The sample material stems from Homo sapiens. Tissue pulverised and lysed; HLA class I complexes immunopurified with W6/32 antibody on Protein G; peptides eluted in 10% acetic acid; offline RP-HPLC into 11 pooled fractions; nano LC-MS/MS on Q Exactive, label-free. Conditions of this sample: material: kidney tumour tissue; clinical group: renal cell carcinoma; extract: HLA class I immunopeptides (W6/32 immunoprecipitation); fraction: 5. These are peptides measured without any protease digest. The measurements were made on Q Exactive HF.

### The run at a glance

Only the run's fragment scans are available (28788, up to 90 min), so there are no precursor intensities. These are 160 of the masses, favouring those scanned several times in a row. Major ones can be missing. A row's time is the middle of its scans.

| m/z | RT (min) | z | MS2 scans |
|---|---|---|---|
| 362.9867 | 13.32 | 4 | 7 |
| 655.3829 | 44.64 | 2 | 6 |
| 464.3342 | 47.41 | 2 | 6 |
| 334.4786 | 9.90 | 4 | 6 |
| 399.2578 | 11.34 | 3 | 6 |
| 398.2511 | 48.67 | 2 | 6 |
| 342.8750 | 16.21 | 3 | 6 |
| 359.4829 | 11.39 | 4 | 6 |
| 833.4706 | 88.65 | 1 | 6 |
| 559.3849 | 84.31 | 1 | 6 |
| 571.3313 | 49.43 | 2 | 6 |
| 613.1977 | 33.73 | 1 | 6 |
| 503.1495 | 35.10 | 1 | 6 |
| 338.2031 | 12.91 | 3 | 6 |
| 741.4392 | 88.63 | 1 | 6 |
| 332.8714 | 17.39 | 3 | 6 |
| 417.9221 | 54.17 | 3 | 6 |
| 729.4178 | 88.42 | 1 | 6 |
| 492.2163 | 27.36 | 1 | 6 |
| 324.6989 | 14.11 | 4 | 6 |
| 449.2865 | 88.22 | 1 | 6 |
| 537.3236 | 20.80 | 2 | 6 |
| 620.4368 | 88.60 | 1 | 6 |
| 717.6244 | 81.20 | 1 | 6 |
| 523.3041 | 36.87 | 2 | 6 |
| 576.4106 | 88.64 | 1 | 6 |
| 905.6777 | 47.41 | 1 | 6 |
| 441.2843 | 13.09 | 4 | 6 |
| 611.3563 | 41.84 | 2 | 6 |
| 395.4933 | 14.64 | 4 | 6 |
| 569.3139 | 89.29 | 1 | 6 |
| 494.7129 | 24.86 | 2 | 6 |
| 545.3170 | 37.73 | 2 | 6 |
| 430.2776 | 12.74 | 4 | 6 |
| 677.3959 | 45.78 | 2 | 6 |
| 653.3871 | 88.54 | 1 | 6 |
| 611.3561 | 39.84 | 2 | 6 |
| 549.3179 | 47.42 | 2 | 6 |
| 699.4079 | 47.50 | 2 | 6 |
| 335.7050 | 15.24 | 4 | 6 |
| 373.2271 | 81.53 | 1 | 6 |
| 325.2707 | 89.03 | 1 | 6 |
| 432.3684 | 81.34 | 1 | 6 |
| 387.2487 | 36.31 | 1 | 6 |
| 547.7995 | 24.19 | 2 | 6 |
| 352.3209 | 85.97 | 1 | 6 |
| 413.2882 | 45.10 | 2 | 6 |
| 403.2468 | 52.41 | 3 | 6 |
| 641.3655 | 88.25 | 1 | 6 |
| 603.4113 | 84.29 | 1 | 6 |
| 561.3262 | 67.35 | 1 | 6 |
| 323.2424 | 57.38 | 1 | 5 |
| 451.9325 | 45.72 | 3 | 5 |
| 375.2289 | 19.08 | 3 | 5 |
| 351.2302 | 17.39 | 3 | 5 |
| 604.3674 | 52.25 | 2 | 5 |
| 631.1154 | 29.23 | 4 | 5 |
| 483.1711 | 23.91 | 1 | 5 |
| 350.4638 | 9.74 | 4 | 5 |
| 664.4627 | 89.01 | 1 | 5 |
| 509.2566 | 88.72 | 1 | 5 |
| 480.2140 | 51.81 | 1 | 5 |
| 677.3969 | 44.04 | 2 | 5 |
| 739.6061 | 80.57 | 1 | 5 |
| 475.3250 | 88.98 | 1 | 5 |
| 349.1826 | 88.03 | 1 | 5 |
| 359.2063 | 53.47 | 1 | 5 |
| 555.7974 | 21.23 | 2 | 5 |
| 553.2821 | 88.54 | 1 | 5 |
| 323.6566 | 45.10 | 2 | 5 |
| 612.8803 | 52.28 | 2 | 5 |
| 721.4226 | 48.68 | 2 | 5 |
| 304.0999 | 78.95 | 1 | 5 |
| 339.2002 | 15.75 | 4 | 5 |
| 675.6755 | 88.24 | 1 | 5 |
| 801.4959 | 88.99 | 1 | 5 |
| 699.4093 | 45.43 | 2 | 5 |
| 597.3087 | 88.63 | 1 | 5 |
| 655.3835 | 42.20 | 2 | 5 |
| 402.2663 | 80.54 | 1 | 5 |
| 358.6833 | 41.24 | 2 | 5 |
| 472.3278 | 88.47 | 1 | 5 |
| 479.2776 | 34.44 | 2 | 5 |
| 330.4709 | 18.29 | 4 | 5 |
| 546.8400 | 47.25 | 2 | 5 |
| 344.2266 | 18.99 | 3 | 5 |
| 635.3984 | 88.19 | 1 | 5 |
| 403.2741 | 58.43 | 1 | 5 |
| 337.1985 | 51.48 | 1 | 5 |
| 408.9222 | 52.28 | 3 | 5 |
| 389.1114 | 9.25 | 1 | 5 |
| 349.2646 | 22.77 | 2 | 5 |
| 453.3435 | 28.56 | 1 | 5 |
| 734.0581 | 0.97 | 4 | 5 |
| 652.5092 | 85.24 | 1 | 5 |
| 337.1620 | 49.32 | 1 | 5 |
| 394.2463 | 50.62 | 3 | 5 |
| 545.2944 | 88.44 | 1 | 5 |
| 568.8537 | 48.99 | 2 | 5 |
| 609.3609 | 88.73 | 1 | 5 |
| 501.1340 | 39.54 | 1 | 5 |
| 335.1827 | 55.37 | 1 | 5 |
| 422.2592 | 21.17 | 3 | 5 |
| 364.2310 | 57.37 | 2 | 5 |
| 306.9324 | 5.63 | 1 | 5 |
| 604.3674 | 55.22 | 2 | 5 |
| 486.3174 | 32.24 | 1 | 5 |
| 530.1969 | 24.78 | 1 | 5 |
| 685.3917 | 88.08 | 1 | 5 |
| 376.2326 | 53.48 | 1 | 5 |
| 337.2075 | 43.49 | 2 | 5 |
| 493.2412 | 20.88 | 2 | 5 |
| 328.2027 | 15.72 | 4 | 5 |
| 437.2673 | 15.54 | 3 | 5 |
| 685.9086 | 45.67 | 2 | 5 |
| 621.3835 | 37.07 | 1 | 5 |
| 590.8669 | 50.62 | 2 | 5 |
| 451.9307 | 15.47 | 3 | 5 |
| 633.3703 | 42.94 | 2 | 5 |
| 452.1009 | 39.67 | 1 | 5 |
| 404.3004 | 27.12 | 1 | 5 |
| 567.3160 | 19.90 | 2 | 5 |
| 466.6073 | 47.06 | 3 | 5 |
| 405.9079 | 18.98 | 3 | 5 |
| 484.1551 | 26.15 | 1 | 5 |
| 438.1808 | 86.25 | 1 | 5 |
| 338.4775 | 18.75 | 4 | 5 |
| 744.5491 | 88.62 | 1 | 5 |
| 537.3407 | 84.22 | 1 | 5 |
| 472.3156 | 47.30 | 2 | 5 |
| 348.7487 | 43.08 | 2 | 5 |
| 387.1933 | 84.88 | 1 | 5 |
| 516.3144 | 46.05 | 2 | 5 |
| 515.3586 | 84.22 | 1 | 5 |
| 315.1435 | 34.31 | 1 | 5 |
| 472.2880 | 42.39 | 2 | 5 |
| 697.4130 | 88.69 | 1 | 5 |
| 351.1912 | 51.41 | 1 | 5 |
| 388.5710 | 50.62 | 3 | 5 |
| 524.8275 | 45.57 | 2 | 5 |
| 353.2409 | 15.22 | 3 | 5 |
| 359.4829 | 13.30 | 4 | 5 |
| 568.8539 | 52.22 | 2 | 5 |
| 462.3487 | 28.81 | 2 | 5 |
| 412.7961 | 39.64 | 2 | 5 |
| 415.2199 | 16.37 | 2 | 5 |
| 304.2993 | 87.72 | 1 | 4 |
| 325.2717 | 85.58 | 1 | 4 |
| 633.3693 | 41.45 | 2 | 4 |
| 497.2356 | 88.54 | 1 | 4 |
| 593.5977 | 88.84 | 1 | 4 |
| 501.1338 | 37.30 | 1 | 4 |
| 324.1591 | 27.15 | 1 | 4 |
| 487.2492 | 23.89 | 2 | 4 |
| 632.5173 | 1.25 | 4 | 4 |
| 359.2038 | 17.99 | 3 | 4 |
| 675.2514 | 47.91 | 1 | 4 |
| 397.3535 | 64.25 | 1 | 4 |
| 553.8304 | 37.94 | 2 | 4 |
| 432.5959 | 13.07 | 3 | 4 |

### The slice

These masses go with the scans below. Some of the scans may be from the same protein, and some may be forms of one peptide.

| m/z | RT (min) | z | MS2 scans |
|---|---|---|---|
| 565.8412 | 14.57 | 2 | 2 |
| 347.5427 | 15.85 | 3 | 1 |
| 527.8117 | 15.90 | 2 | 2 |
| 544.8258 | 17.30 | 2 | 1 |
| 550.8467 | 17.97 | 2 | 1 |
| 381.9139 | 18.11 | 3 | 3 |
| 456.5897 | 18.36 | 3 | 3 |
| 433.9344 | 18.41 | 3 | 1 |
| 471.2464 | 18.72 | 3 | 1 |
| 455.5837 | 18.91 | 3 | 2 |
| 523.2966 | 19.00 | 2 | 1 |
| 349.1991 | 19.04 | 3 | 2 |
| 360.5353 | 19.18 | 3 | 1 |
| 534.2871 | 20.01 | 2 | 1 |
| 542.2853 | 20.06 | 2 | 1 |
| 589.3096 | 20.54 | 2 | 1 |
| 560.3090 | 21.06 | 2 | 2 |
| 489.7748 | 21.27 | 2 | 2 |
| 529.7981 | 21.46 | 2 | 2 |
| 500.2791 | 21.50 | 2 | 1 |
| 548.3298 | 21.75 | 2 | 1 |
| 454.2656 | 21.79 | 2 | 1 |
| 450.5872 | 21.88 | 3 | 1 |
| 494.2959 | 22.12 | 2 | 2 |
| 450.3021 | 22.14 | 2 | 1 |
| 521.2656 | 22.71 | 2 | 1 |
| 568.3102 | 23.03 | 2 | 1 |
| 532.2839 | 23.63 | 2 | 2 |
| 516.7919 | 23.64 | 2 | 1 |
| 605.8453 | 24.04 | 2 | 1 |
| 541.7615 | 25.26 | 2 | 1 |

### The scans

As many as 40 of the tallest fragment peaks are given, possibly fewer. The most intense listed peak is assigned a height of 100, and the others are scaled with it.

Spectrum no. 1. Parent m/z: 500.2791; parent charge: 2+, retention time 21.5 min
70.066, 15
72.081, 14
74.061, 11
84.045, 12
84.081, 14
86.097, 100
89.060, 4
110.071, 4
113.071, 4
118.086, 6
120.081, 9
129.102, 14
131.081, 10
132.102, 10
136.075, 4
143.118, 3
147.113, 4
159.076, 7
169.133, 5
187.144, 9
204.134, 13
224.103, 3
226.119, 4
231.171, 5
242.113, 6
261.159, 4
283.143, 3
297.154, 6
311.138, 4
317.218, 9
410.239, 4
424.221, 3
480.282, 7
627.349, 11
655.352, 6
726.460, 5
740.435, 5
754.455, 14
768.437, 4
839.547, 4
Fragment matches: 74.061 [imm(T)]; 84.081 [imm(K-17)]; 86.097 [imm(L/I)]; 120.081 [imm(F)]; 129.102 [y1-18]; 131.081 [a2]; 136.075 [imm(Y)]; 147.113 [y1]; 159.076 [b2]; 204.134 [y2]; 242.113 [b3-18]; 261.159 [internal-LF]; 283.143 [internal-FY-28]; 311.138 [internal-FY]; 317.218 [y3]; 424.221 [internal-LFY]; 480.282 [y4]; 627.349 [y5]; 740.435 [y6]
Interpretation: ASTLFYLGK [0.99]
From: Sterile alpha motif domain-containing protein 9-like (SAMD9L, Q8IVG5)

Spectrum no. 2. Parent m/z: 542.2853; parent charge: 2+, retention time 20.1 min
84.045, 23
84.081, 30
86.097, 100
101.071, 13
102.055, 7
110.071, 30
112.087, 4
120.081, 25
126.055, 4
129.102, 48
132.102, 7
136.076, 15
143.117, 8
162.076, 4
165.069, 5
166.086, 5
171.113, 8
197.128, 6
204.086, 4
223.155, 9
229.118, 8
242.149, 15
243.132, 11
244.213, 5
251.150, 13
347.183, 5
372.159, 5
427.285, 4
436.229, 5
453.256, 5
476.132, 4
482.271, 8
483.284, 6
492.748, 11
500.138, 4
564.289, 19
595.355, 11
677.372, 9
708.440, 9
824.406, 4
Fragment matches: 84.045 [imm(Q-17)]; 86.097 [imm(L/I)]; 101.071 [imm(Q)]; 110.071 [imm(H)]; 132.102 [y1]; 223.155 [a2]; 242.149 [y2-18]; 243.132 [y2-17]; 251.150 [b2]; 347.183 [b3-18]; 436.229 [b4]; 564.289 [b5]; 677.372 [b6]; 824.406 [b7]
Interpretation: HINAQIM(ox)QL [0.99]
From: Superoxide dismutase [Mn], mitochondrial (SOD2, P04179)

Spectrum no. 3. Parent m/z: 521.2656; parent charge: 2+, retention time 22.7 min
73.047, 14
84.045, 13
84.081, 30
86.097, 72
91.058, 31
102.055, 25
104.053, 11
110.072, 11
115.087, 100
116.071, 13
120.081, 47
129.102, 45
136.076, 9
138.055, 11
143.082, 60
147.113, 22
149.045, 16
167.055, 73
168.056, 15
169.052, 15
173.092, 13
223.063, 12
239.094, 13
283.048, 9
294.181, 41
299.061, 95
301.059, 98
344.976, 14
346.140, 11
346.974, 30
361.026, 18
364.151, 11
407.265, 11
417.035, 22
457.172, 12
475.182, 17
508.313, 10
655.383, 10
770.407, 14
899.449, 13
Fragment matches: 84.045 [imm(E-18)]; 84.081 [imm(K-17)]; 86.097 [imm(L/I)]; 102.055 [imm(E)]; 115.087 [a2]; 120.081 [imm(F)]; 129.102 [y1-18]; 143.082 [b2]; 147.113 [y1]; 294.181 [y2]; 346.140 [internal-DFT-18]; 364.151 [internal-DFT]; 407.265 [y3]; 508.313 [y4]; 655.383 [y5]; 770.407 [y6]; 899.449 [y7]
Interpretation: AAEDFTIFK [0.99]
From: Cilia- and flagella-associated protein 36 (CFAP36, Q96G28)

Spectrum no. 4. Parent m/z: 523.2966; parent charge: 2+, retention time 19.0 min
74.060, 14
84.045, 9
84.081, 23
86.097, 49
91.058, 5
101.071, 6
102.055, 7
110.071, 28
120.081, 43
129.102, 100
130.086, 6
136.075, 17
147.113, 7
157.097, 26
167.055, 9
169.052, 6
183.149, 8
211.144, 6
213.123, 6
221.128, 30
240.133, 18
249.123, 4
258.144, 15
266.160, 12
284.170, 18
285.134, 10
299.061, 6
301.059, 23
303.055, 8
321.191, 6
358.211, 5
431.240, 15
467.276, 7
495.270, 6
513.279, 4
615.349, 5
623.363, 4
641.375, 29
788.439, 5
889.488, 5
Fragment matches: 74.060 [imm(T)]; 84.081 [imm(K-17)]; 86.097 [imm(L/I)]; 110.071 [imm(H)]; 120.081 [imm(F)]; 129.102 [a2]; 130.086 [y1-17]; 147.113 [y1]; 157.097 [b2]; 183.149 [internal-PI-28]; 211.144 [internal-PI]; 221.128 [internal-TF-28]; 240.133 [b3-18]; 249.123 [internal-TF]; 258.144 [b3]; 266.160 [y2-18]; 284.170 [y2]; 285.134 [internal-FH]; 321.191 [y5^2+]; 358.211 [internal-FPI]; 431.240 [y3]; 495.270 [internal-PIFH]; 615.349 [b6]; 641.375 [y5]; 788.439 [y6]; 889.488 [y7]
Interpretation: GVTFPIFHK [0.99]
From: Probable glutathione peroxidase 8 (GPX8, Q8TED1)

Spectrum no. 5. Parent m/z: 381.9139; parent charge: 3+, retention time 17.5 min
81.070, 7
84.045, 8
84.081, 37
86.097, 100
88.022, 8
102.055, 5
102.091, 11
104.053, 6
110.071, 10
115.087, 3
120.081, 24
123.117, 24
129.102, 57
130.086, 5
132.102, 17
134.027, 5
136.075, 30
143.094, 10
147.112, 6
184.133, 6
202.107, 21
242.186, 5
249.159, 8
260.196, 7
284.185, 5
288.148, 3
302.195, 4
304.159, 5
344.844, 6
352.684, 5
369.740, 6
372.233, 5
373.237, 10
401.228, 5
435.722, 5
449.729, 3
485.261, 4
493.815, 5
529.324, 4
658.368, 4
Fragment matches: 84.045 [imm(E-18)]; 84.081 [imm(K-17)]; 86.097 [imm(L/I)]; 102.055 [imm(E)]; 104.053 [imm(M)]; 132.102 [y1]; 242.186 [y2-18]; 260.196 [y2]; 288.148 [b2]; 373.237 [a3]; 401.228 [b3]; 529.324 [b4]; 658.368 [b5]
Interpretation: RMLKEILKI [0.75]; else LRKMELLLK [0.20]
From: 5'-3' exoribonuclease 1 (XRN1, Q8IZH2), if the peptide is right

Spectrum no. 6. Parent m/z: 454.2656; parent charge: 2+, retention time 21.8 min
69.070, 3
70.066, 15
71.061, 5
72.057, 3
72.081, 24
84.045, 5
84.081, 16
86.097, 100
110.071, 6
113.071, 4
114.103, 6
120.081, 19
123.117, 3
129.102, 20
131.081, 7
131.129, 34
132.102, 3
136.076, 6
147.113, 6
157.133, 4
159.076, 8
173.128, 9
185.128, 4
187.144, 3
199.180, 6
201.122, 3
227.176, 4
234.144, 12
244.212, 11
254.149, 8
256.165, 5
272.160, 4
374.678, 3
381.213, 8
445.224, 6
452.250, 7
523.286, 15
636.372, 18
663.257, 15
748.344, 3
Fragment matches: 84.081 [imm(K-17)]; 86.097 [imm(L/I)]; 120.081 [imm(F)]; 129.102 [y1-18]; 131.081 [a2]; 147.113 [y1]; 157.133 [internal-LA-28]; 159.076 [b2]; 173.128 [internal-SI-28]; 185.128 [internal-LA]; 199.180 [internal-IL-28]; 201.122 [internal-SI]; 227.176 [internal-IL]; 234.144 [y2]; 254.149 [b3-18]; 256.165 [internal-LAA]; 272.160 [b3]; 381.213 [y3]; 452.250 [y4]; 523.286 [y5]; 636.372 [y6]
Interpretation: ASILAAFSK [0.99]
From: Adenylate kinase 2, mitochondrial (AK2, P54819)

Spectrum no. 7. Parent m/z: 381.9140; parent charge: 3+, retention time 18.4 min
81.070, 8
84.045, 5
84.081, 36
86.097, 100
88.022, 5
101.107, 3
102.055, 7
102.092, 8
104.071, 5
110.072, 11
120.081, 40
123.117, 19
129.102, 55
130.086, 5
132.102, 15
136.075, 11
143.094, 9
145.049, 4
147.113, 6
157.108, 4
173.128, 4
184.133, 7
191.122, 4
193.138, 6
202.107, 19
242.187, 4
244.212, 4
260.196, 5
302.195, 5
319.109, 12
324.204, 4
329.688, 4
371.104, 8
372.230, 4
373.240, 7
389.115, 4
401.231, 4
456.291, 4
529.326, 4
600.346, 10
Fragment matches: 84.045 [imm(E-18)]; 84.081 [imm(K-17)]; 86.097 [imm(L/I)]; 101.107 [imm(K)]; 102.055 [imm(E)]; 132.102 [y1]; 242.187 [y2-18]; 260.196 [y2]; 329.688 [b5^2+]; 373.240 [a3]; 401.231 [b3]; 529.326 [b4]
Interpretation: RMLKEILKI [0.99]
From: 5'-3' exoribonuclease 1 (XRN1, Q8IZH2)

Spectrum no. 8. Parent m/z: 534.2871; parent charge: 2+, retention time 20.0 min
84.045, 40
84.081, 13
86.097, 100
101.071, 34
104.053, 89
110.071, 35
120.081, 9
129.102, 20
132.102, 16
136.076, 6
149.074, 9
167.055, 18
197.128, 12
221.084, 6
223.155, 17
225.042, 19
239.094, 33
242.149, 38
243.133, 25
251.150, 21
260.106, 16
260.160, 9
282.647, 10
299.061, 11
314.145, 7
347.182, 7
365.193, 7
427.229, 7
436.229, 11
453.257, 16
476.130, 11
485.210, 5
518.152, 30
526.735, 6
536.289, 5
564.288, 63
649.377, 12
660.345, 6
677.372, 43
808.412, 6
Compared with scan 2, the neutral mass is about 16.00 Da lighter. Recurring here: scan 2's b2, b4, b5, b6 and y1. Moved by the same mass: that scan's b7 to 808.412.
Fragment matches: 84.045 [imm(Q-17)]; 86.097 [imm(L/I)]; 101.071 [imm(Q)]; 104.053 [imm(M)]; 110.071 [imm(H)]; 132.102 [y1]; 223.155 [a2]; 242.149 [y2-18]; 243.133 [y2-17]; 251.150 [b2]; 260.106 [internal-MQ]; 260.160 [y2]; 282.647 [b5^2+]; 314.145 [internal-NAQ]; 347.182 [b3-18]; 365.193 [b3]; 427.229 [internal-INAQ]; 436.229 [b4]; 536.289 [a5]; 564.288 [b5]; 649.377 [a6]; 660.345 [b6-17]; 677.372 [b6]; 808.412 [b7]
Interpretation: HINAQIMQL [0.99]
From: Superoxide dismutase [Mn], mitochondrial (SOD2, P04179)

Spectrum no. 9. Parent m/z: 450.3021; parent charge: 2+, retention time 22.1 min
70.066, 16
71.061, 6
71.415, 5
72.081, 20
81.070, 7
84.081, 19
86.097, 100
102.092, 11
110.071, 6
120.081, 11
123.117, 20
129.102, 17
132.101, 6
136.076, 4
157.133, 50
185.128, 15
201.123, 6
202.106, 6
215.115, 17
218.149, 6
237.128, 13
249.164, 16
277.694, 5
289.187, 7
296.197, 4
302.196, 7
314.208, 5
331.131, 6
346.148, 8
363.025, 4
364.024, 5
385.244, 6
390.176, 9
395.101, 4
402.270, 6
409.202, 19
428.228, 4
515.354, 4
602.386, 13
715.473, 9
Fragment matches: 84.081 [imm(K-17)]; 86.097 [imm(L/I)]; 129.102 [y1-18]; 157.133 [a2]; 185.128 [b2]; 201.123 [y2-17]; 218.149 [y2]; 289.187 [y3]; 296.197 [internal-IIS-18]; 314.208 [internal-IIS]; 385.244 [b4]; 402.270 [y4]; 515.354 [y5]; 602.386 [y6]; 715.473 [y7]
Interpretation: AIISILAAK [0.99]
From: Protein zyg-11 homolog B (ZYG11B, Q9C0D3)

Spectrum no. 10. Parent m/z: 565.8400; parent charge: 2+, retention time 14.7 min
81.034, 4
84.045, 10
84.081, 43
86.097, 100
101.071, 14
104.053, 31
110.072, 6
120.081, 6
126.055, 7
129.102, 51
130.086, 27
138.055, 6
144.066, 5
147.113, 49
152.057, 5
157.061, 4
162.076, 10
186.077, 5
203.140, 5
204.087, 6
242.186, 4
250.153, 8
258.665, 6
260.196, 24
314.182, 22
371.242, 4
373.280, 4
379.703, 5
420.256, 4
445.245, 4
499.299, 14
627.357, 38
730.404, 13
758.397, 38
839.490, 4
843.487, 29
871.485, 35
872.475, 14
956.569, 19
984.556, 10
Fragment matches: 84.045 [imm(Q-17)]; 84.081 [imm(K-17)]; 86.097 [imm(L/I)]; 101.071 [imm(Q)]; 104.053 [imm(M)]; 129.102 [y1-18]; 130.086 [y1-17]; 147.113 [y1]; 242.186 [y2-18]; 250.153 [b4^2+]; 260.196 [y2]; 314.182 [b5^2+]; 371.242 [b3]; 373.280 [y3]; 379.703 [b6^2+]; 499.299 [b4]; 627.357 [b5]; 730.404 [a6]; 758.397 [b6]; 843.487 [a7]; 871.485 [b7]; 956.569 [y8-18]; 984.556 [b8]
Interpretation: RTLQQMLLK [0.99]
From: Inositol 1,4,5-trisphosphate-gated calcium channel ITPR3 (ITPR3, Q14573)

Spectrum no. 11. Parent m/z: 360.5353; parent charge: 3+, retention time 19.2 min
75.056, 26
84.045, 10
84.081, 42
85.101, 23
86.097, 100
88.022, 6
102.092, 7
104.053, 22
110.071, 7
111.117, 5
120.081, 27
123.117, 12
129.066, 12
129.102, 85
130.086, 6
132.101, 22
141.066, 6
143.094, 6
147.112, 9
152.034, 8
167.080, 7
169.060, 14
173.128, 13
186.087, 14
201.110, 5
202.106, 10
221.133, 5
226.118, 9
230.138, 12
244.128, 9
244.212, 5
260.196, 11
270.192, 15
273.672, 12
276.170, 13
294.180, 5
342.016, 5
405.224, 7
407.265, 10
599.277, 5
Fragment matches: 84.045 [imm(Q-17)]; 84.081 [imm(K-17)]; 86.097 [imm(L/I)]; 104.053 [imm(M)]; 120.081 [imm(F)]; 132.101 [y1]; 169.060 [b2-17]; 186.087 [b2]; 260.196 [y2]; 407.265 [y3]
Interpretation: GQMDKIFKI [0.98]
From: Telomerase protein component 1 (TEP1, Q99973)

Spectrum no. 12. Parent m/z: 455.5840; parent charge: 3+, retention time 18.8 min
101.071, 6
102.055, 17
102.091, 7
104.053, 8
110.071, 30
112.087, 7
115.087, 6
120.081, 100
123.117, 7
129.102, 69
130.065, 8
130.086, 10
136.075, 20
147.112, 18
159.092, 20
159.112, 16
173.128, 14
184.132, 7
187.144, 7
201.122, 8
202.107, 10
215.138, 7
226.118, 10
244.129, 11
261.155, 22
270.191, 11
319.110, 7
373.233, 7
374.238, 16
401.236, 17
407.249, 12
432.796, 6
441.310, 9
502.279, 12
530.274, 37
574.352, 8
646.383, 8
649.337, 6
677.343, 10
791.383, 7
Fragment matches: 102.055 [imm(E)]; 104.053 [imm(M)]; 112.087 [imm(R-17)]; 120.081 [imm(F)]; 129.102 [y1-18]; 130.086 [y1-17]; 147.112 [y1]; 201.122 [b3^2+]; 244.129 [y2-17]; 261.155 [y2]; 270.191 [b2]; 373.233 [a3]; 374.238 [y3]; 401.236 [b3]; 502.279 [a4]; 530.274 [b4]; 574.352 [y5]; 677.343 [b5]; 791.383 [b6]
Interpretation: RLMEFNSLINK [0.99]
From: Serine/threonine-protein kinase ATR (ATR, Q13535)

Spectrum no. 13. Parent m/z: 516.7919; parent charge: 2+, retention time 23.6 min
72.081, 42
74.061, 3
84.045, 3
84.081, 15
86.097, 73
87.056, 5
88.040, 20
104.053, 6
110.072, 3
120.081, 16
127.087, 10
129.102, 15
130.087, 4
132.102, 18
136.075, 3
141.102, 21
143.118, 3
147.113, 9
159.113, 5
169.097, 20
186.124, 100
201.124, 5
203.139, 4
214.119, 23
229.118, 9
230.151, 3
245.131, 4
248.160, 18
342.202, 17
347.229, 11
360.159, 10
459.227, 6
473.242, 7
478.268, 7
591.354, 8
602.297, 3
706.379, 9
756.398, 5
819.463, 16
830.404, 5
Fragment matches: 72.081 [imm(V)]; 74.061 [imm(T)]; 84.081 [imm(K-17)]; 86.097 [imm(L/I)]; 87.056 [a1]; 88.040 [imm(D)]; 104.053 [imm(M)]; 129.102 [y1-18]; 130.087 [y1-17]; 147.113 [y1]; 186.124 [a2]; 201.124 [internal-VT]; 214.119 [b2]; 229.118 [internal-LD]; 230.151 [y2-18]; 245.131 [internal-IM]; 248.160 [y2]; 342.202 [internal-LDI]; 347.229 [y3]; 360.159 [internal-DIM]; 459.227 [internal-DIMV]; 473.242 [internal-LDIM]; 478.268 [y4]; 591.354 [y5]; 706.379 [y6]; 819.463 [y7]
Interpretation: NVLDIMVTK [0.99]
From: Inositol 1,4,5-trisphosphate-gated calcium channel ITPR3 (ITPR3, Q14573)

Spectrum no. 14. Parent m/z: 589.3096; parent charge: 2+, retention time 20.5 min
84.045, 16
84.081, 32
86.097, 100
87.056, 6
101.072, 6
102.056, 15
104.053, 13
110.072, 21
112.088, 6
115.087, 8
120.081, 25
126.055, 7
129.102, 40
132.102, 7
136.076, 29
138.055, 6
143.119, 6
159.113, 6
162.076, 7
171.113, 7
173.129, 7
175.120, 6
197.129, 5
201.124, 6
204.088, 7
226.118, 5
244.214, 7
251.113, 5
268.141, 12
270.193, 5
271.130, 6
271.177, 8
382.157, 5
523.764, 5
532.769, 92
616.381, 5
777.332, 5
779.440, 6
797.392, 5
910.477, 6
Fragment matches: 84.045 [a1]; 86.097 [imm(L/I)]; 87.056 [imm(N)]; 101.072 [imm(Q)]; 104.053 [imm(M)]; 112.088 [imm(R-17)]; 132.102 [y1]; 136.076 [imm(Y)]; 251.113 [b2-17]; 268.141 [b2]; 270.193 [y2-18]; 271.177 [y2-17]; 382.157 [b3-17]; 523.764 [b8^2+]; 616.381 [y5]; 777.332 [b6]; 779.440 [y6]; 910.477 [y7]
Interpretation: (pyro)-QRMYNTLRL [0.99]
From: ATP-binding cassette sub-family F member 3 (ABCF3, Q9NUQ8)

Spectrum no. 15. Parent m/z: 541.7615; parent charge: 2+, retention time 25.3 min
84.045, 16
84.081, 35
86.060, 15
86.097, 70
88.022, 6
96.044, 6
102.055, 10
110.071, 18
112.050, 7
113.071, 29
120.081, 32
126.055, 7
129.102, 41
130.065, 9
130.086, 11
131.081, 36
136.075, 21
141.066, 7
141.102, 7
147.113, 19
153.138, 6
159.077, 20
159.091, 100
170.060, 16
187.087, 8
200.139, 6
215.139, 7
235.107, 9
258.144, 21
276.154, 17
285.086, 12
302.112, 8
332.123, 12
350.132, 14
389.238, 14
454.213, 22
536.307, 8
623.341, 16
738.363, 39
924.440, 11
Fragment matches: 84.045 [imm(E-18)]; 84.081 [imm(K-17)]; 86.097 [imm(L/I)]; 102.055 [imm(E)]; 120.081 [imm(F)]; 129.102 [y1-18]; 130.086 [y1-17]; 131.081 [a2]; 141.066 [b2-18]; 147.113 [y1]; 159.077 [b2]; 159.091 [imm(W)]; 235.107 [internal-SF]; 258.144 [y2-18]; 276.154 [y2]; 302.112 [internal-WD]; 332.123 [internal-DSF-18]; 350.132 [internal-DSF]; 389.238 [y3]; 454.213 [y7-17^2+]; 536.307 [y4]; 623.341 [y5]; 738.363 [y6]; 924.440 [y7]
Interpretation: GTWDSFLEK [0.99]
From: Sulfotransferase 1A1 (SULT1A1, P50225) (or a close relative)

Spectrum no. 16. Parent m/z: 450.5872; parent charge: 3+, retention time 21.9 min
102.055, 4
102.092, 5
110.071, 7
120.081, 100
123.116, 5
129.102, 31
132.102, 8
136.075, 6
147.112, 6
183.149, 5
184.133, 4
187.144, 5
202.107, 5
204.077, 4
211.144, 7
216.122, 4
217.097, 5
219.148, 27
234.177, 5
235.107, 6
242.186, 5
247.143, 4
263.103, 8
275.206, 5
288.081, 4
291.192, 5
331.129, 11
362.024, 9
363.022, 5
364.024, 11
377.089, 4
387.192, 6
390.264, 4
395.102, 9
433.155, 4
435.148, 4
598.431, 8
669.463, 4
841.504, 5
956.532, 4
Fragment matches: 120.081 [imm(F)]; 129.102 [y1-18]; 147.112 [y1]; 183.149 [internal-PL-28]; 211.144 [internal-PL]; 219.148 [a2]; 235.107 [internal-FD-28]; 242.186 [internal-LK]; 247.143 [b2]; 263.103 [internal-FD]; 275.206 [y2]; 288.081 [internal-DGD]; 435.148 [internal-FDGD]; 598.431 [y5]; 669.463 [y6]; 841.504 [y8]; 956.532 [y9]
Interpretation: FVFDGDAPLLKK [0.99]
From: DNA excision repair protein ERCC-5 (ERCC5, P28715)

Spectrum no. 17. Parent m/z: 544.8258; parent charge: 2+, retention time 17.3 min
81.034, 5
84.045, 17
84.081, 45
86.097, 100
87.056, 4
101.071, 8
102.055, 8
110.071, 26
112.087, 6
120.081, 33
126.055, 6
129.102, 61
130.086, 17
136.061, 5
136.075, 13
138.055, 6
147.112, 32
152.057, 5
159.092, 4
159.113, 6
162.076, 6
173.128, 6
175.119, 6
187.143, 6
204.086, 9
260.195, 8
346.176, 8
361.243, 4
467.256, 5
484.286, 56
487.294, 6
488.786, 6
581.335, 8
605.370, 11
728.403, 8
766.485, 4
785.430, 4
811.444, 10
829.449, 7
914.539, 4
Fragment matches: 84.081 [imm(K-17)]; 86.097 [imm(L/I)]; 112.087 [imm(R-17)]; 120.081 [imm(F)]; 129.102 [y1-18]; 130.086 [y1-17]; 147.112 [y1]; 260.195 [y2]; 346.176 [internal-PFT]; 361.243 [y3]; 467.256 [b4-17]; 484.286 [b4]; 581.335 [b5]; 605.370 [y5]; 728.403 [b6]; 811.444 [b7-18]; 829.449 [b7]; 914.539 [y8-18]
Interpretation: RVLDPFTIK [0.80]; else RVIDPFTIK [0.15]
From: Transketolase (TKT, P29401) (or a close relative)

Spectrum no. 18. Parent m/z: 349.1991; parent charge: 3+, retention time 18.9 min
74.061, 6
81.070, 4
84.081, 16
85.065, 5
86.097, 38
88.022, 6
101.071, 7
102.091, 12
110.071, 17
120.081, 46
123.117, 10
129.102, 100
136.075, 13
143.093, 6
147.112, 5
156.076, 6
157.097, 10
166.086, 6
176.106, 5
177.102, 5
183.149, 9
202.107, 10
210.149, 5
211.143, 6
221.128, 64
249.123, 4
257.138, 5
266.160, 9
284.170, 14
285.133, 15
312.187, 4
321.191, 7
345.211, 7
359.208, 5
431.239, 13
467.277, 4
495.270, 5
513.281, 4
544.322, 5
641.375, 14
Same neutral mass as scan 4, at another charge and at about the same time. Recurring here: scan 4's b2, y1, y2, y3, y5 and y5^2+.
Fragment matches: 74.061 [y1^2+]; 84.081 [imm(K-17)]; 86.097 [imm(L/I)]; 110.071 [imm(H)]; 120.081 [imm(F)]; 129.102 [a2]; 147.112 [y1]; 157.097 [b2]; 183.149 [internal-PI-28]; 211.143 [internal-PI]; 221.128 [internal-TF-28]; 249.123 [internal-TF]; 257.138 [internal-FH-28]; 266.160 [y2-18]; 284.170 [y2]; 285.133 [internal-FH]; 321.191 [y5^2+]; 431.239 [y3]; 495.270 [internal-PIFH]; 544.322 [y4]; 641.375 [y5]
Interpretation: GVTFPIFHK [0.99]
From: Probable glutathione peroxidase 8 (GPX8, Q8TED1)

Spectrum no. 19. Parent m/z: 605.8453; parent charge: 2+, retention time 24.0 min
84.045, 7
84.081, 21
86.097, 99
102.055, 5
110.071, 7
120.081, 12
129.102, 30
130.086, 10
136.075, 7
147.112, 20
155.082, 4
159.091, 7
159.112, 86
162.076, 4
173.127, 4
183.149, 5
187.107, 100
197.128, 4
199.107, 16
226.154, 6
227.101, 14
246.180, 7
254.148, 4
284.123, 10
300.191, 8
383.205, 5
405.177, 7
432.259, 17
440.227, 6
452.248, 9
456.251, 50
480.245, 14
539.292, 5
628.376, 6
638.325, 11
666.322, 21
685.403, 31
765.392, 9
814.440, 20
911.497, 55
Fragment matches: 84.045 [imm(E-18)]; 84.081 [imm(K-17)]; 86.097 [imm(L/I)]; 102.055 [imm(E)]; 129.102 [y1-18]; 130.086 [y1-17]; 147.112 [y1]; 155.082 [internal-GP]; 159.091 [imm(W)]; 159.112 [a2]; 187.107 [b2]; 197.128 [internal-PV]; 199.107 [internal-PE-28]; 227.101 [internal-PE]; 246.180 [y2]; 254.148 [internal-GPV]; 284.123 [internal-PEG]; 300.191 [b3]; 383.205 [internal-PVW]; 432.259 [y3]; 440.227 [internal-GPVW]; 456.251 [y8^2+]; 480.245 [internal-PEGPV]; 628.376 [y5]; 666.322 [internal-PEGPVW]; 685.403 [y6]; 814.440 [y7]; 911.497 [y8]
Interpretation: SVLPEGPVWVK [0.99]
From: Basement membrane-specific heparan sulfate proteoglycan core protein (HSPG2, P98160)

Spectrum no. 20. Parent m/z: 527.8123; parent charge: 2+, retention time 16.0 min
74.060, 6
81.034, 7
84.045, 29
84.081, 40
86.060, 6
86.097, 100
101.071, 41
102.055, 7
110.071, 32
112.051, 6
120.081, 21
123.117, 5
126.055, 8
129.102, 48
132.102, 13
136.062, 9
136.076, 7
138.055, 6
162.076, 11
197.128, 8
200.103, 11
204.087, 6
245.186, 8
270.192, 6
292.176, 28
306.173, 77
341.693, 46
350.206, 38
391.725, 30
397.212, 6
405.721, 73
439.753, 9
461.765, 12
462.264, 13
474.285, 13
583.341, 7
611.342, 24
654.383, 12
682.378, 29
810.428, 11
Fragment matches: 84.045 [imm(Q-17)]; 86.097 [imm(L/I)]; 101.071 [imm(Q)]; 110.071 [imm(H)]; 120.081 [imm(F)]; 132.102 [y1]; 200.103 [internal-AQ]; 245.186 [y2]; 270.192 [b2]; 306.173 [b5^2+]; 341.693 [b6^2+]; 397.212 [b7-17^2+]; 405.721 [b7^2+]; 462.264 [b8^2+]; 474.285 [b4]; 611.342 [b5]; 654.383 [a6]; 682.378 [b6]
Interpretation: RLFGHAQLI [0.99]
From: Transmembrane protein 9B (TMEM9B, Q9NQ34)

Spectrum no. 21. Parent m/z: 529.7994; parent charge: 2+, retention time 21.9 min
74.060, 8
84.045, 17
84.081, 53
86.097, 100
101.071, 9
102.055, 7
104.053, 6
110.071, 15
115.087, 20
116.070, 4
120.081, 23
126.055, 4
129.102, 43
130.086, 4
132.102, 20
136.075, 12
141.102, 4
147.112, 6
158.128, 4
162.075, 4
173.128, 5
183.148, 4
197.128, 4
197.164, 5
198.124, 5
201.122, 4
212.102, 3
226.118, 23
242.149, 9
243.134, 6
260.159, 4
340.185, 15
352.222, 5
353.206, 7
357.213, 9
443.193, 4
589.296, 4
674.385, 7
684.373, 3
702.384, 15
Fragment matches: 84.045 [imm(E-18)]; 84.081 [imm(K-17)]; 86.097 [imm(L/I)]; 101.071 [imm(Q)]; 102.055 [imm(E)]; 104.053 [imm(M)]; 132.102 [y1]; 242.149 [y2-18]; 243.134 [y2-17]; 260.159 [y2]; 340.185 [y3-17]; 357.213 [y3]; 589.296 [b5]; 674.385 [a6]; 684.373 [b6-18]; 702.384 [b6]
Interpretation: KIMESLPQI [0.99]
From: Nesprin-2 (SYNE2, Q8WXH0)

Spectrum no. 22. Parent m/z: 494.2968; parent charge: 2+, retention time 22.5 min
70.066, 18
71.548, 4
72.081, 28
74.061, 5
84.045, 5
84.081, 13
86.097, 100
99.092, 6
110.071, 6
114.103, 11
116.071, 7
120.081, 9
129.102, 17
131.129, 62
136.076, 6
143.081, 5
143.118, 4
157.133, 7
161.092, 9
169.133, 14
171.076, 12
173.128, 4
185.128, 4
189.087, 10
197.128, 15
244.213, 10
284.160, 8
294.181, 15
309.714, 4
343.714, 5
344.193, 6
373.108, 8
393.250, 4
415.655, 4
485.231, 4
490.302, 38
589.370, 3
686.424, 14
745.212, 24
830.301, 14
Fragment matches: 70.066 [imm(P)]; 72.081 [imm(V)]; 74.061 [imm(T)]; 84.081 [imm(K-17)]; 86.097 [imm(L/I)]; 120.081 [imm(F)]; 129.102 [y1-18]; 161.092 [a2]; 169.133 [internal-PV-28]; 171.076 [b2-18]; 189.087 [b2]; 197.128 [internal-PV]; 284.160 [b3-18]; 294.181 [y2]; 343.714 [y6^2+]; 393.250 [y3]; 490.302 [y4]; 589.370 [y5]; 686.424 [y6]
Interpretation: STLPVPVFK [0.99]
From: C-X-C motif chemokine 13 (CXCL13, O43927)

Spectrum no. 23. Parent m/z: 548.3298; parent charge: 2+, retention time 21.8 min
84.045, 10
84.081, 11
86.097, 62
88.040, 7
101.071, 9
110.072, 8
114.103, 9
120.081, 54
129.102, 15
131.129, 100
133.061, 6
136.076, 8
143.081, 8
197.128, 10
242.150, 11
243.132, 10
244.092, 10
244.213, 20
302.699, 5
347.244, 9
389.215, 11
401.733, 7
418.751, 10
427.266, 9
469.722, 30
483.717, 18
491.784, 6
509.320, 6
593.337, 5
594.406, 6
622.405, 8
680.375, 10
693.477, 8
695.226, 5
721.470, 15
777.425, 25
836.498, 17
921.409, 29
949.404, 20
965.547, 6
Fragment matches: 84.045 [a1]; 84.081 [imm(K-17)]; 86.097 [imm(L/I)]; 88.040 [imm(D)]; 101.071 [imm(Q)]; 197.128 [a2]; 242.150 [y2-18]; 243.132 [y2-17]; 302.699 [b5-18^2+]; 418.751 [b7^2+]; 427.266 [y7-18^2+]; 509.320 [b4]; 594.406 [a5]; 622.405 [b5]; 693.477 [a6]; 721.470 [b6]; 836.498 [b7]
Interpretation: (pyro)-QIRKIVDQI [0.98]
From: Probable ATP-dependent RNA helicase DDX5 (DDX5, P17844) (or a close relative)

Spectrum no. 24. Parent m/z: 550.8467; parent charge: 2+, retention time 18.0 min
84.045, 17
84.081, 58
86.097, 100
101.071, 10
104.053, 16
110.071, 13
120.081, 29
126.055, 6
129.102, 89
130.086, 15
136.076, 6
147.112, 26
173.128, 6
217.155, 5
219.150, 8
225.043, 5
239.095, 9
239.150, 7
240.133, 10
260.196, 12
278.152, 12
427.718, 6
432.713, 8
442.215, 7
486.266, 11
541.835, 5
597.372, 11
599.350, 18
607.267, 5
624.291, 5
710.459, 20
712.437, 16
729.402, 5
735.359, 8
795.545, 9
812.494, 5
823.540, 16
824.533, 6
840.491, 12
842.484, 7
Fragment matches: 84.045 [imm(E-18)]; 84.081 [imm(K-17)]; 86.097 [imm(L/I)]; 104.053 [imm(M)]; 129.102 [y1-18]; 130.086 [y1-17]; 147.112 [y1]; 278.152 [y2]; 541.835 [parent-18^2+]; 597.372 [b5]; 710.459 [b6]; 795.545 [a7]; 823.540 [b7]
Interpretation: RIVEVLLMK [0.98]
From: RNA-binding motif protein, X chromosome (RBMX, P38159) (or a close relative)

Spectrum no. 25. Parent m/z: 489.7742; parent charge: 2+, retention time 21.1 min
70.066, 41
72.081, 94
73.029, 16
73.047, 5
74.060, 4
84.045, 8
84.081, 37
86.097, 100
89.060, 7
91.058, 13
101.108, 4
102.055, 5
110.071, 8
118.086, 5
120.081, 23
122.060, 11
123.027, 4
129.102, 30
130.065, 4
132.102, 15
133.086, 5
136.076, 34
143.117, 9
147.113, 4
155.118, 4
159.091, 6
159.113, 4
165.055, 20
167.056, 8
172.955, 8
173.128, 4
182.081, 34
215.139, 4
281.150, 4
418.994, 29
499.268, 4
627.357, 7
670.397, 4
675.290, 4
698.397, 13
Fragment matches: 72.081 [imm(V)]; 84.081 [imm(K-17)]; 86.097 [imm(L/I)]; 101.108 [a1]; 136.076 [imm(Y)]; 159.091 [imm(W)]; 182.081 [y1]; 281.150 [y2]; 627.357 [b6]; 698.397 [b7]
Interpretation: KALGWAAVY [0.90]
From: Tapasin (TAPBP, O15533)

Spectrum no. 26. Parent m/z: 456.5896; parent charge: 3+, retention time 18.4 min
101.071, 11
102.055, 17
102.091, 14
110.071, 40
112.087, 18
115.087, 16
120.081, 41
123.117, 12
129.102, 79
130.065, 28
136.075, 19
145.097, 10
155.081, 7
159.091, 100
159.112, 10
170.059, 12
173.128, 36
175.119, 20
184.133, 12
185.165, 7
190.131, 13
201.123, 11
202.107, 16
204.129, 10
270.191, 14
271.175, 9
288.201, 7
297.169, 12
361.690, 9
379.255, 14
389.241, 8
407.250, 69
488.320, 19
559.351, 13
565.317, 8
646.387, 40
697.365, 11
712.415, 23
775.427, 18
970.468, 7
Fragment matches: 102.055 [imm(E)]; 110.071 [imm(H)]; 112.087 [imm(R-17)]; 159.091 [imm(W)]; 173.128 [internal-SL-28]; 175.119 [y1]; 201.123 [internal-SL]; 204.129 [b3^2+]; 270.191 [b2]; 271.175 [y2-17]; 288.201 [y2]; 297.169 [b4^2+]; 361.690 [b5^2+]; 379.255 [a3]; 389.241 [b3-18]; 407.250 [b3]; 488.320 [y4]; 559.351 [y5]; 646.387 [y6]; 775.427 [y7]
Interpretation: RIHWESASLLR [0.99]
From: Complement C3 (C3, P01024)

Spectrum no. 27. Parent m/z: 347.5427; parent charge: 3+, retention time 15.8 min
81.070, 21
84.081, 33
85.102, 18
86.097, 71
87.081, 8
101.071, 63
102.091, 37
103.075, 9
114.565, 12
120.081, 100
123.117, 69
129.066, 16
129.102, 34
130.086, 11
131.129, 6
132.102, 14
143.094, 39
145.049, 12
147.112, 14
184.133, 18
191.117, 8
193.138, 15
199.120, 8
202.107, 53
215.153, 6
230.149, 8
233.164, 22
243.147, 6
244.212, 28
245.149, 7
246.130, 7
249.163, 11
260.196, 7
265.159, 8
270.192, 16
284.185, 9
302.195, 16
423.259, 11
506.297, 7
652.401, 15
Fragment matches: 84.081 [imm(K-17)]; 86.097 [imm(L/I)]; 101.071 [a2]; 120.081 [imm(F)]; 129.066 [b2]; 129.102 [y1-18]; 130.086 [y1-17]; 147.112 [y1]; 260.196 [y2]; 423.259 [y3]; 506.297 [internal-LTKY]; 652.401 [y5]
Interpretation: GAFLTKYLK [0.99]
From: Retinol dehydrogenase 5 (RDH5, Q92781)

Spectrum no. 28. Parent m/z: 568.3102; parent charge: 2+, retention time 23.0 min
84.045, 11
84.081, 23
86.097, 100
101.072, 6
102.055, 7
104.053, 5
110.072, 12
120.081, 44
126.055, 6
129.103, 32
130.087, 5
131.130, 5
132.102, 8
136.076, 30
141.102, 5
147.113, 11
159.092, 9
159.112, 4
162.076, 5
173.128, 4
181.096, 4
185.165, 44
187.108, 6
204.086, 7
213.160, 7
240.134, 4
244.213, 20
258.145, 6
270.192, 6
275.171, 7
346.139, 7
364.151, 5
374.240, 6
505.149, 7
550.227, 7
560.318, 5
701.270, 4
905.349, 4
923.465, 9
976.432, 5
Fragment matches: 84.045 [imm(Q-17)]; 84.081 [imm(K-17)]; 86.097 [imm(L/I)]; 101.072 [imm(Q)]; 120.081 [imm(F)]; 129.103 [y1-18]; 130.087 [y1-17]; 147.113 [y1]; 159.092 [imm(W)]; 185.165 [a2]; 213.160 [b2]; 258.145 [y2-17]; 275.171 [y2]; 346.139 [internal-DTF-18]; 364.151 [internal-DTF]; 374.240 [y3]; 550.227 [internal-DTFW]; 560.318 [y4]; 923.465 [y7]
Interpretation: VIDTFWVQK [0.99]
From: Plasma membrane calcium-transporting ATPase 1 (ATP2B1, P20020)

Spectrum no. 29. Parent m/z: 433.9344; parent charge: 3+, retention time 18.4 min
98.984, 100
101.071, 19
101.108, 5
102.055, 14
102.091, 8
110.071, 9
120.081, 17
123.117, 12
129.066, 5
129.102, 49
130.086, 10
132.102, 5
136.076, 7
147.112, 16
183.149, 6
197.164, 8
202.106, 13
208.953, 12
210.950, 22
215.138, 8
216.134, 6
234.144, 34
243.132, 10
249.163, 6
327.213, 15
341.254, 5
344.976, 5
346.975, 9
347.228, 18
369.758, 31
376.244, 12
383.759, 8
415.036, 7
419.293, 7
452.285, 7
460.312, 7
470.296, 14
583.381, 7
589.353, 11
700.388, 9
Fragment matches: 101.071 [imm(Q)]; 101.108 [a1]; 102.055 [imm(E)]; 129.102 [y1-18]; 130.086 [y1-17]; 147.112 [y1]; 216.134 [y2-18]; 234.144 [y2]; 341.254 [b3]; 347.228 [y3]; 452.285 [b4-18]; 460.312 [y4]; 470.296 [b4]; 583.381 [b5]; 589.353 [y5]; 700.388 [y6-17]
Interpretation: KVIELQEIISK [0.99]
From: Liprin-alpha-1 (PPFIA1, Q13136)

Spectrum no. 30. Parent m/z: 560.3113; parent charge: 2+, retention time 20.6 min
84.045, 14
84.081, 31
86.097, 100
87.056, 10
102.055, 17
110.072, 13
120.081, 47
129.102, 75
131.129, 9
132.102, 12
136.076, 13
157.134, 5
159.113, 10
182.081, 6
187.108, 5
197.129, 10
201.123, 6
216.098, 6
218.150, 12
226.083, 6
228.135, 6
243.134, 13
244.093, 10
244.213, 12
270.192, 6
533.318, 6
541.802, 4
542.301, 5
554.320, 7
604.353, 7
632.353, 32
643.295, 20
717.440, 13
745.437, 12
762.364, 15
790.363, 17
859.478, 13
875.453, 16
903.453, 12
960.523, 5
Fragment matches: 84.045 [imm(E-18)]; 86.097 [imm(L/I)]; 87.056 [imm(N)]; 102.055 [imm(E)]; 132.102 [y1]; 136.076 [imm(Y)]; 243.134 [y2-18]; 604.353 [a5]; 632.353 [b5]; 717.440 [a6]; 745.437 [b6]; 859.478 [b7]
Interpretation: RQYLAINEI [0.98]
From: Inositol 1,4,5-trisphosphate-gated calcium channel ITPR1 (ITPR1, Q14643)

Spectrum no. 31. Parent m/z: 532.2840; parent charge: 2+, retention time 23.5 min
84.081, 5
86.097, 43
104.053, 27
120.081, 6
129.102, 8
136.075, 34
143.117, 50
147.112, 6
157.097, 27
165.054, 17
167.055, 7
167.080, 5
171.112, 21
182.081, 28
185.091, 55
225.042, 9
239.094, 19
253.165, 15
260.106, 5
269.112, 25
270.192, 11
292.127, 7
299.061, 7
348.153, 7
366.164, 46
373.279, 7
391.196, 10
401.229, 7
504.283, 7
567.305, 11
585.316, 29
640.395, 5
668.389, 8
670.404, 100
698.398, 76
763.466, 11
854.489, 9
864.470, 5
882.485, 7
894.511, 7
Fragment matches: 86.097 [imm(L/I)]; 104.053 [imm(M)]; 136.075 [imm(Y)]; 157.097 [internal-PS-28]; 167.080 [internal-PS-18]; 182.081 [y1]; 185.091 [internal-PS]; 253.165 [b2-17]; 269.112 [y2]; 270.192 [b2]; 348.153 [y3-18]; 366.164 [y3]; 401.229 [b3]; 567.305 [b5-18]; 585.316 [b5]; 670.404 [a6]; 698.398 [b6]; 854.489 [a8]; 864.470 [b8-18]; 882.485 [b8]
Interpretation: IRMPSLPSY [0.99]
From: Transketolase (TKT, P29401)

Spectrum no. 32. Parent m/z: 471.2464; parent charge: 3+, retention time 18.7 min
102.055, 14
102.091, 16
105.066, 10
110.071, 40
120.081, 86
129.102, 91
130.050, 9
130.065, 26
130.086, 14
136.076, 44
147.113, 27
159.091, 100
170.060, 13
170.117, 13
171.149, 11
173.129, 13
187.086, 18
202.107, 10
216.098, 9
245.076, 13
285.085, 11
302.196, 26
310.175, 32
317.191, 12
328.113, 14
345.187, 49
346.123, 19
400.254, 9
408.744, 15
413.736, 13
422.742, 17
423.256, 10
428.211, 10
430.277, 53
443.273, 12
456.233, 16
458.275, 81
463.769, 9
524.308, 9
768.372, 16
Fragment matches: 102.055 [imm(E)]; 129.102 [y1-18]; 130.086 [y1-17]; 136.076 [imm(Y)]; 147.113 [y1]; 159.091 [imm(W)]; 310.175 [y2]; 317.191 [a3]; 328.113 [internal-DET-18]; 345.187 [b3]; 346.123 [internal-DET]; 423.256 [y3]; 430.277 [a4]; 458.275 [b4]; 524.308 [y4]; 768.372 [y6]
Interpretation: RTSIWDETLYK [0.99]
From: Ras-related GTP-binding protein A (RRAGA, Q7L523) (or a close relative)

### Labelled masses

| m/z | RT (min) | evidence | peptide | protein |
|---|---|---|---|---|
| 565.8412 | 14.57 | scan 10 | RTLQQMLLK | ITPR3 |
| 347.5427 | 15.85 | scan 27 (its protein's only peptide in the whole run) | GAFLTKYLK | RDH5 (rests on one peptide) |
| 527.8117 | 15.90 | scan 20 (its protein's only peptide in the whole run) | RLFGHAQLI | TMEM9B (rests on one peptide) |
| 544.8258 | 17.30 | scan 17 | RVLDPFTIK (I or L uncertain) | TKT (or a close relative) |
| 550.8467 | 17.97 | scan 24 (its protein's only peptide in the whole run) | RIVEVLLMK | RBMX (or a close relative) (rests on one peptide) |
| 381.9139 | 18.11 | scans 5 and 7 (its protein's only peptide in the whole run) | RMLKEILKI | XRN1 (rests on one peptide) |
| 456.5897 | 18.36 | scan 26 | RIHWESASLLR | C3 |
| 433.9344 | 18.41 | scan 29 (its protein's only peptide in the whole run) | KVIELQEIISK | PPFIA1 (rests on one peptide) |
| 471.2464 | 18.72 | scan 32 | RTSIWDETLYK | RRAGA (or a close relative) |
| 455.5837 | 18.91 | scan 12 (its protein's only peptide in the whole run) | RLMEFNSLINK | ATR (rests on one peptide) |
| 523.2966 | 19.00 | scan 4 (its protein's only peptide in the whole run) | GVTFPIFHK | GPX8 (rests on one peptide) |
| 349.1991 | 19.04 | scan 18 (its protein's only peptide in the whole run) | GVTFPIFHK | GPX8 (rests on one peptide) |
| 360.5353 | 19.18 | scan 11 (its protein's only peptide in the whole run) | GQMDKIFKI | TEP1 (rests on one peptide) |
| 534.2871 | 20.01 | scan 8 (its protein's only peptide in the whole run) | HINAQIMQL | SOD2 (rests on one peptide) |
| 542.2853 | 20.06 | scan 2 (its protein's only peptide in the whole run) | HINAQIM(ox)QL | SOD2 (rests on one peptide) |
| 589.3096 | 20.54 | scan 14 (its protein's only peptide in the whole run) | (pyro)-QRMYNTLRL | ABCF3 (rests on one peptide) |
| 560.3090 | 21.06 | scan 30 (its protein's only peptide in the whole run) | RQYLAINEI | ITPR1 (rests on one peptide) |
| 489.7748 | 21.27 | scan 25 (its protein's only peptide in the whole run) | KALGWAAVY | TAPBP (rests on one peptide) |
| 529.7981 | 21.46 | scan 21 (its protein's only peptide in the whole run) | KIMESLPQI | SYNE2 (rests on one peptide) |
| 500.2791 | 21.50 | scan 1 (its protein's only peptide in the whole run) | ASTLFYLGK | SAMD9L (rests on one peptide) |
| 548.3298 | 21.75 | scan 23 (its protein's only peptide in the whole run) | (pyro)-QIRKIVDQI | DDX5 (or a close relative) (rests on one peptide) |
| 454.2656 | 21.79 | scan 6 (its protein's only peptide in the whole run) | ASILAAFSK | AK2 (rests on one peptide) |
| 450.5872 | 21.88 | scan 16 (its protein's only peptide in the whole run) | FVFDGDAPLLKK | ERCC5 (rests on one peptide) |
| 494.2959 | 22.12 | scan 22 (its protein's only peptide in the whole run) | STLPVPVFK | CXCL13 (rests on one peptide) |
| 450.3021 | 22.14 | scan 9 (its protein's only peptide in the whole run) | AIISILAAK | ZYG11B (rests on one peptide) |
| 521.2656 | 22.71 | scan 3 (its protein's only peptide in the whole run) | AAEDFTIFK | CFAP36 (rests on one peptide) |
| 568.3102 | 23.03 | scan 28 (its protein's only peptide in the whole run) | VIDTFWVQK | ATP2B1 (rests on one peptide) |
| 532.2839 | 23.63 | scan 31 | IRMPSLPSY | TKT |
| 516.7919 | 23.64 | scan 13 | NVLDIMVTK | ITPR3 |
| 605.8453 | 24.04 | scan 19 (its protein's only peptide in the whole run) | SVLPEGPVWVK | HSPG2 (rests on one peptide) |
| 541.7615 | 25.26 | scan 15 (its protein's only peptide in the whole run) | GTWDSFLEK | SULT1A1 (or a close relative) (rests on one peptide) |

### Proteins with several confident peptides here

- Scans 10 and 13: 2 peptides of Inositol 1,4,5-trisphosphate-gated calcium channel ITPR3 (ITPR3, Q14573). These scans cover residues 492-500 and 1667-1675 of its 2671 residues.
- Scans 17 and 31: 2 peptides of Transketolase (TKT, P29401). These scans cover residues 301-309 and 530-538 of its 623 residues. 1 of the peptides could also come from a close relative.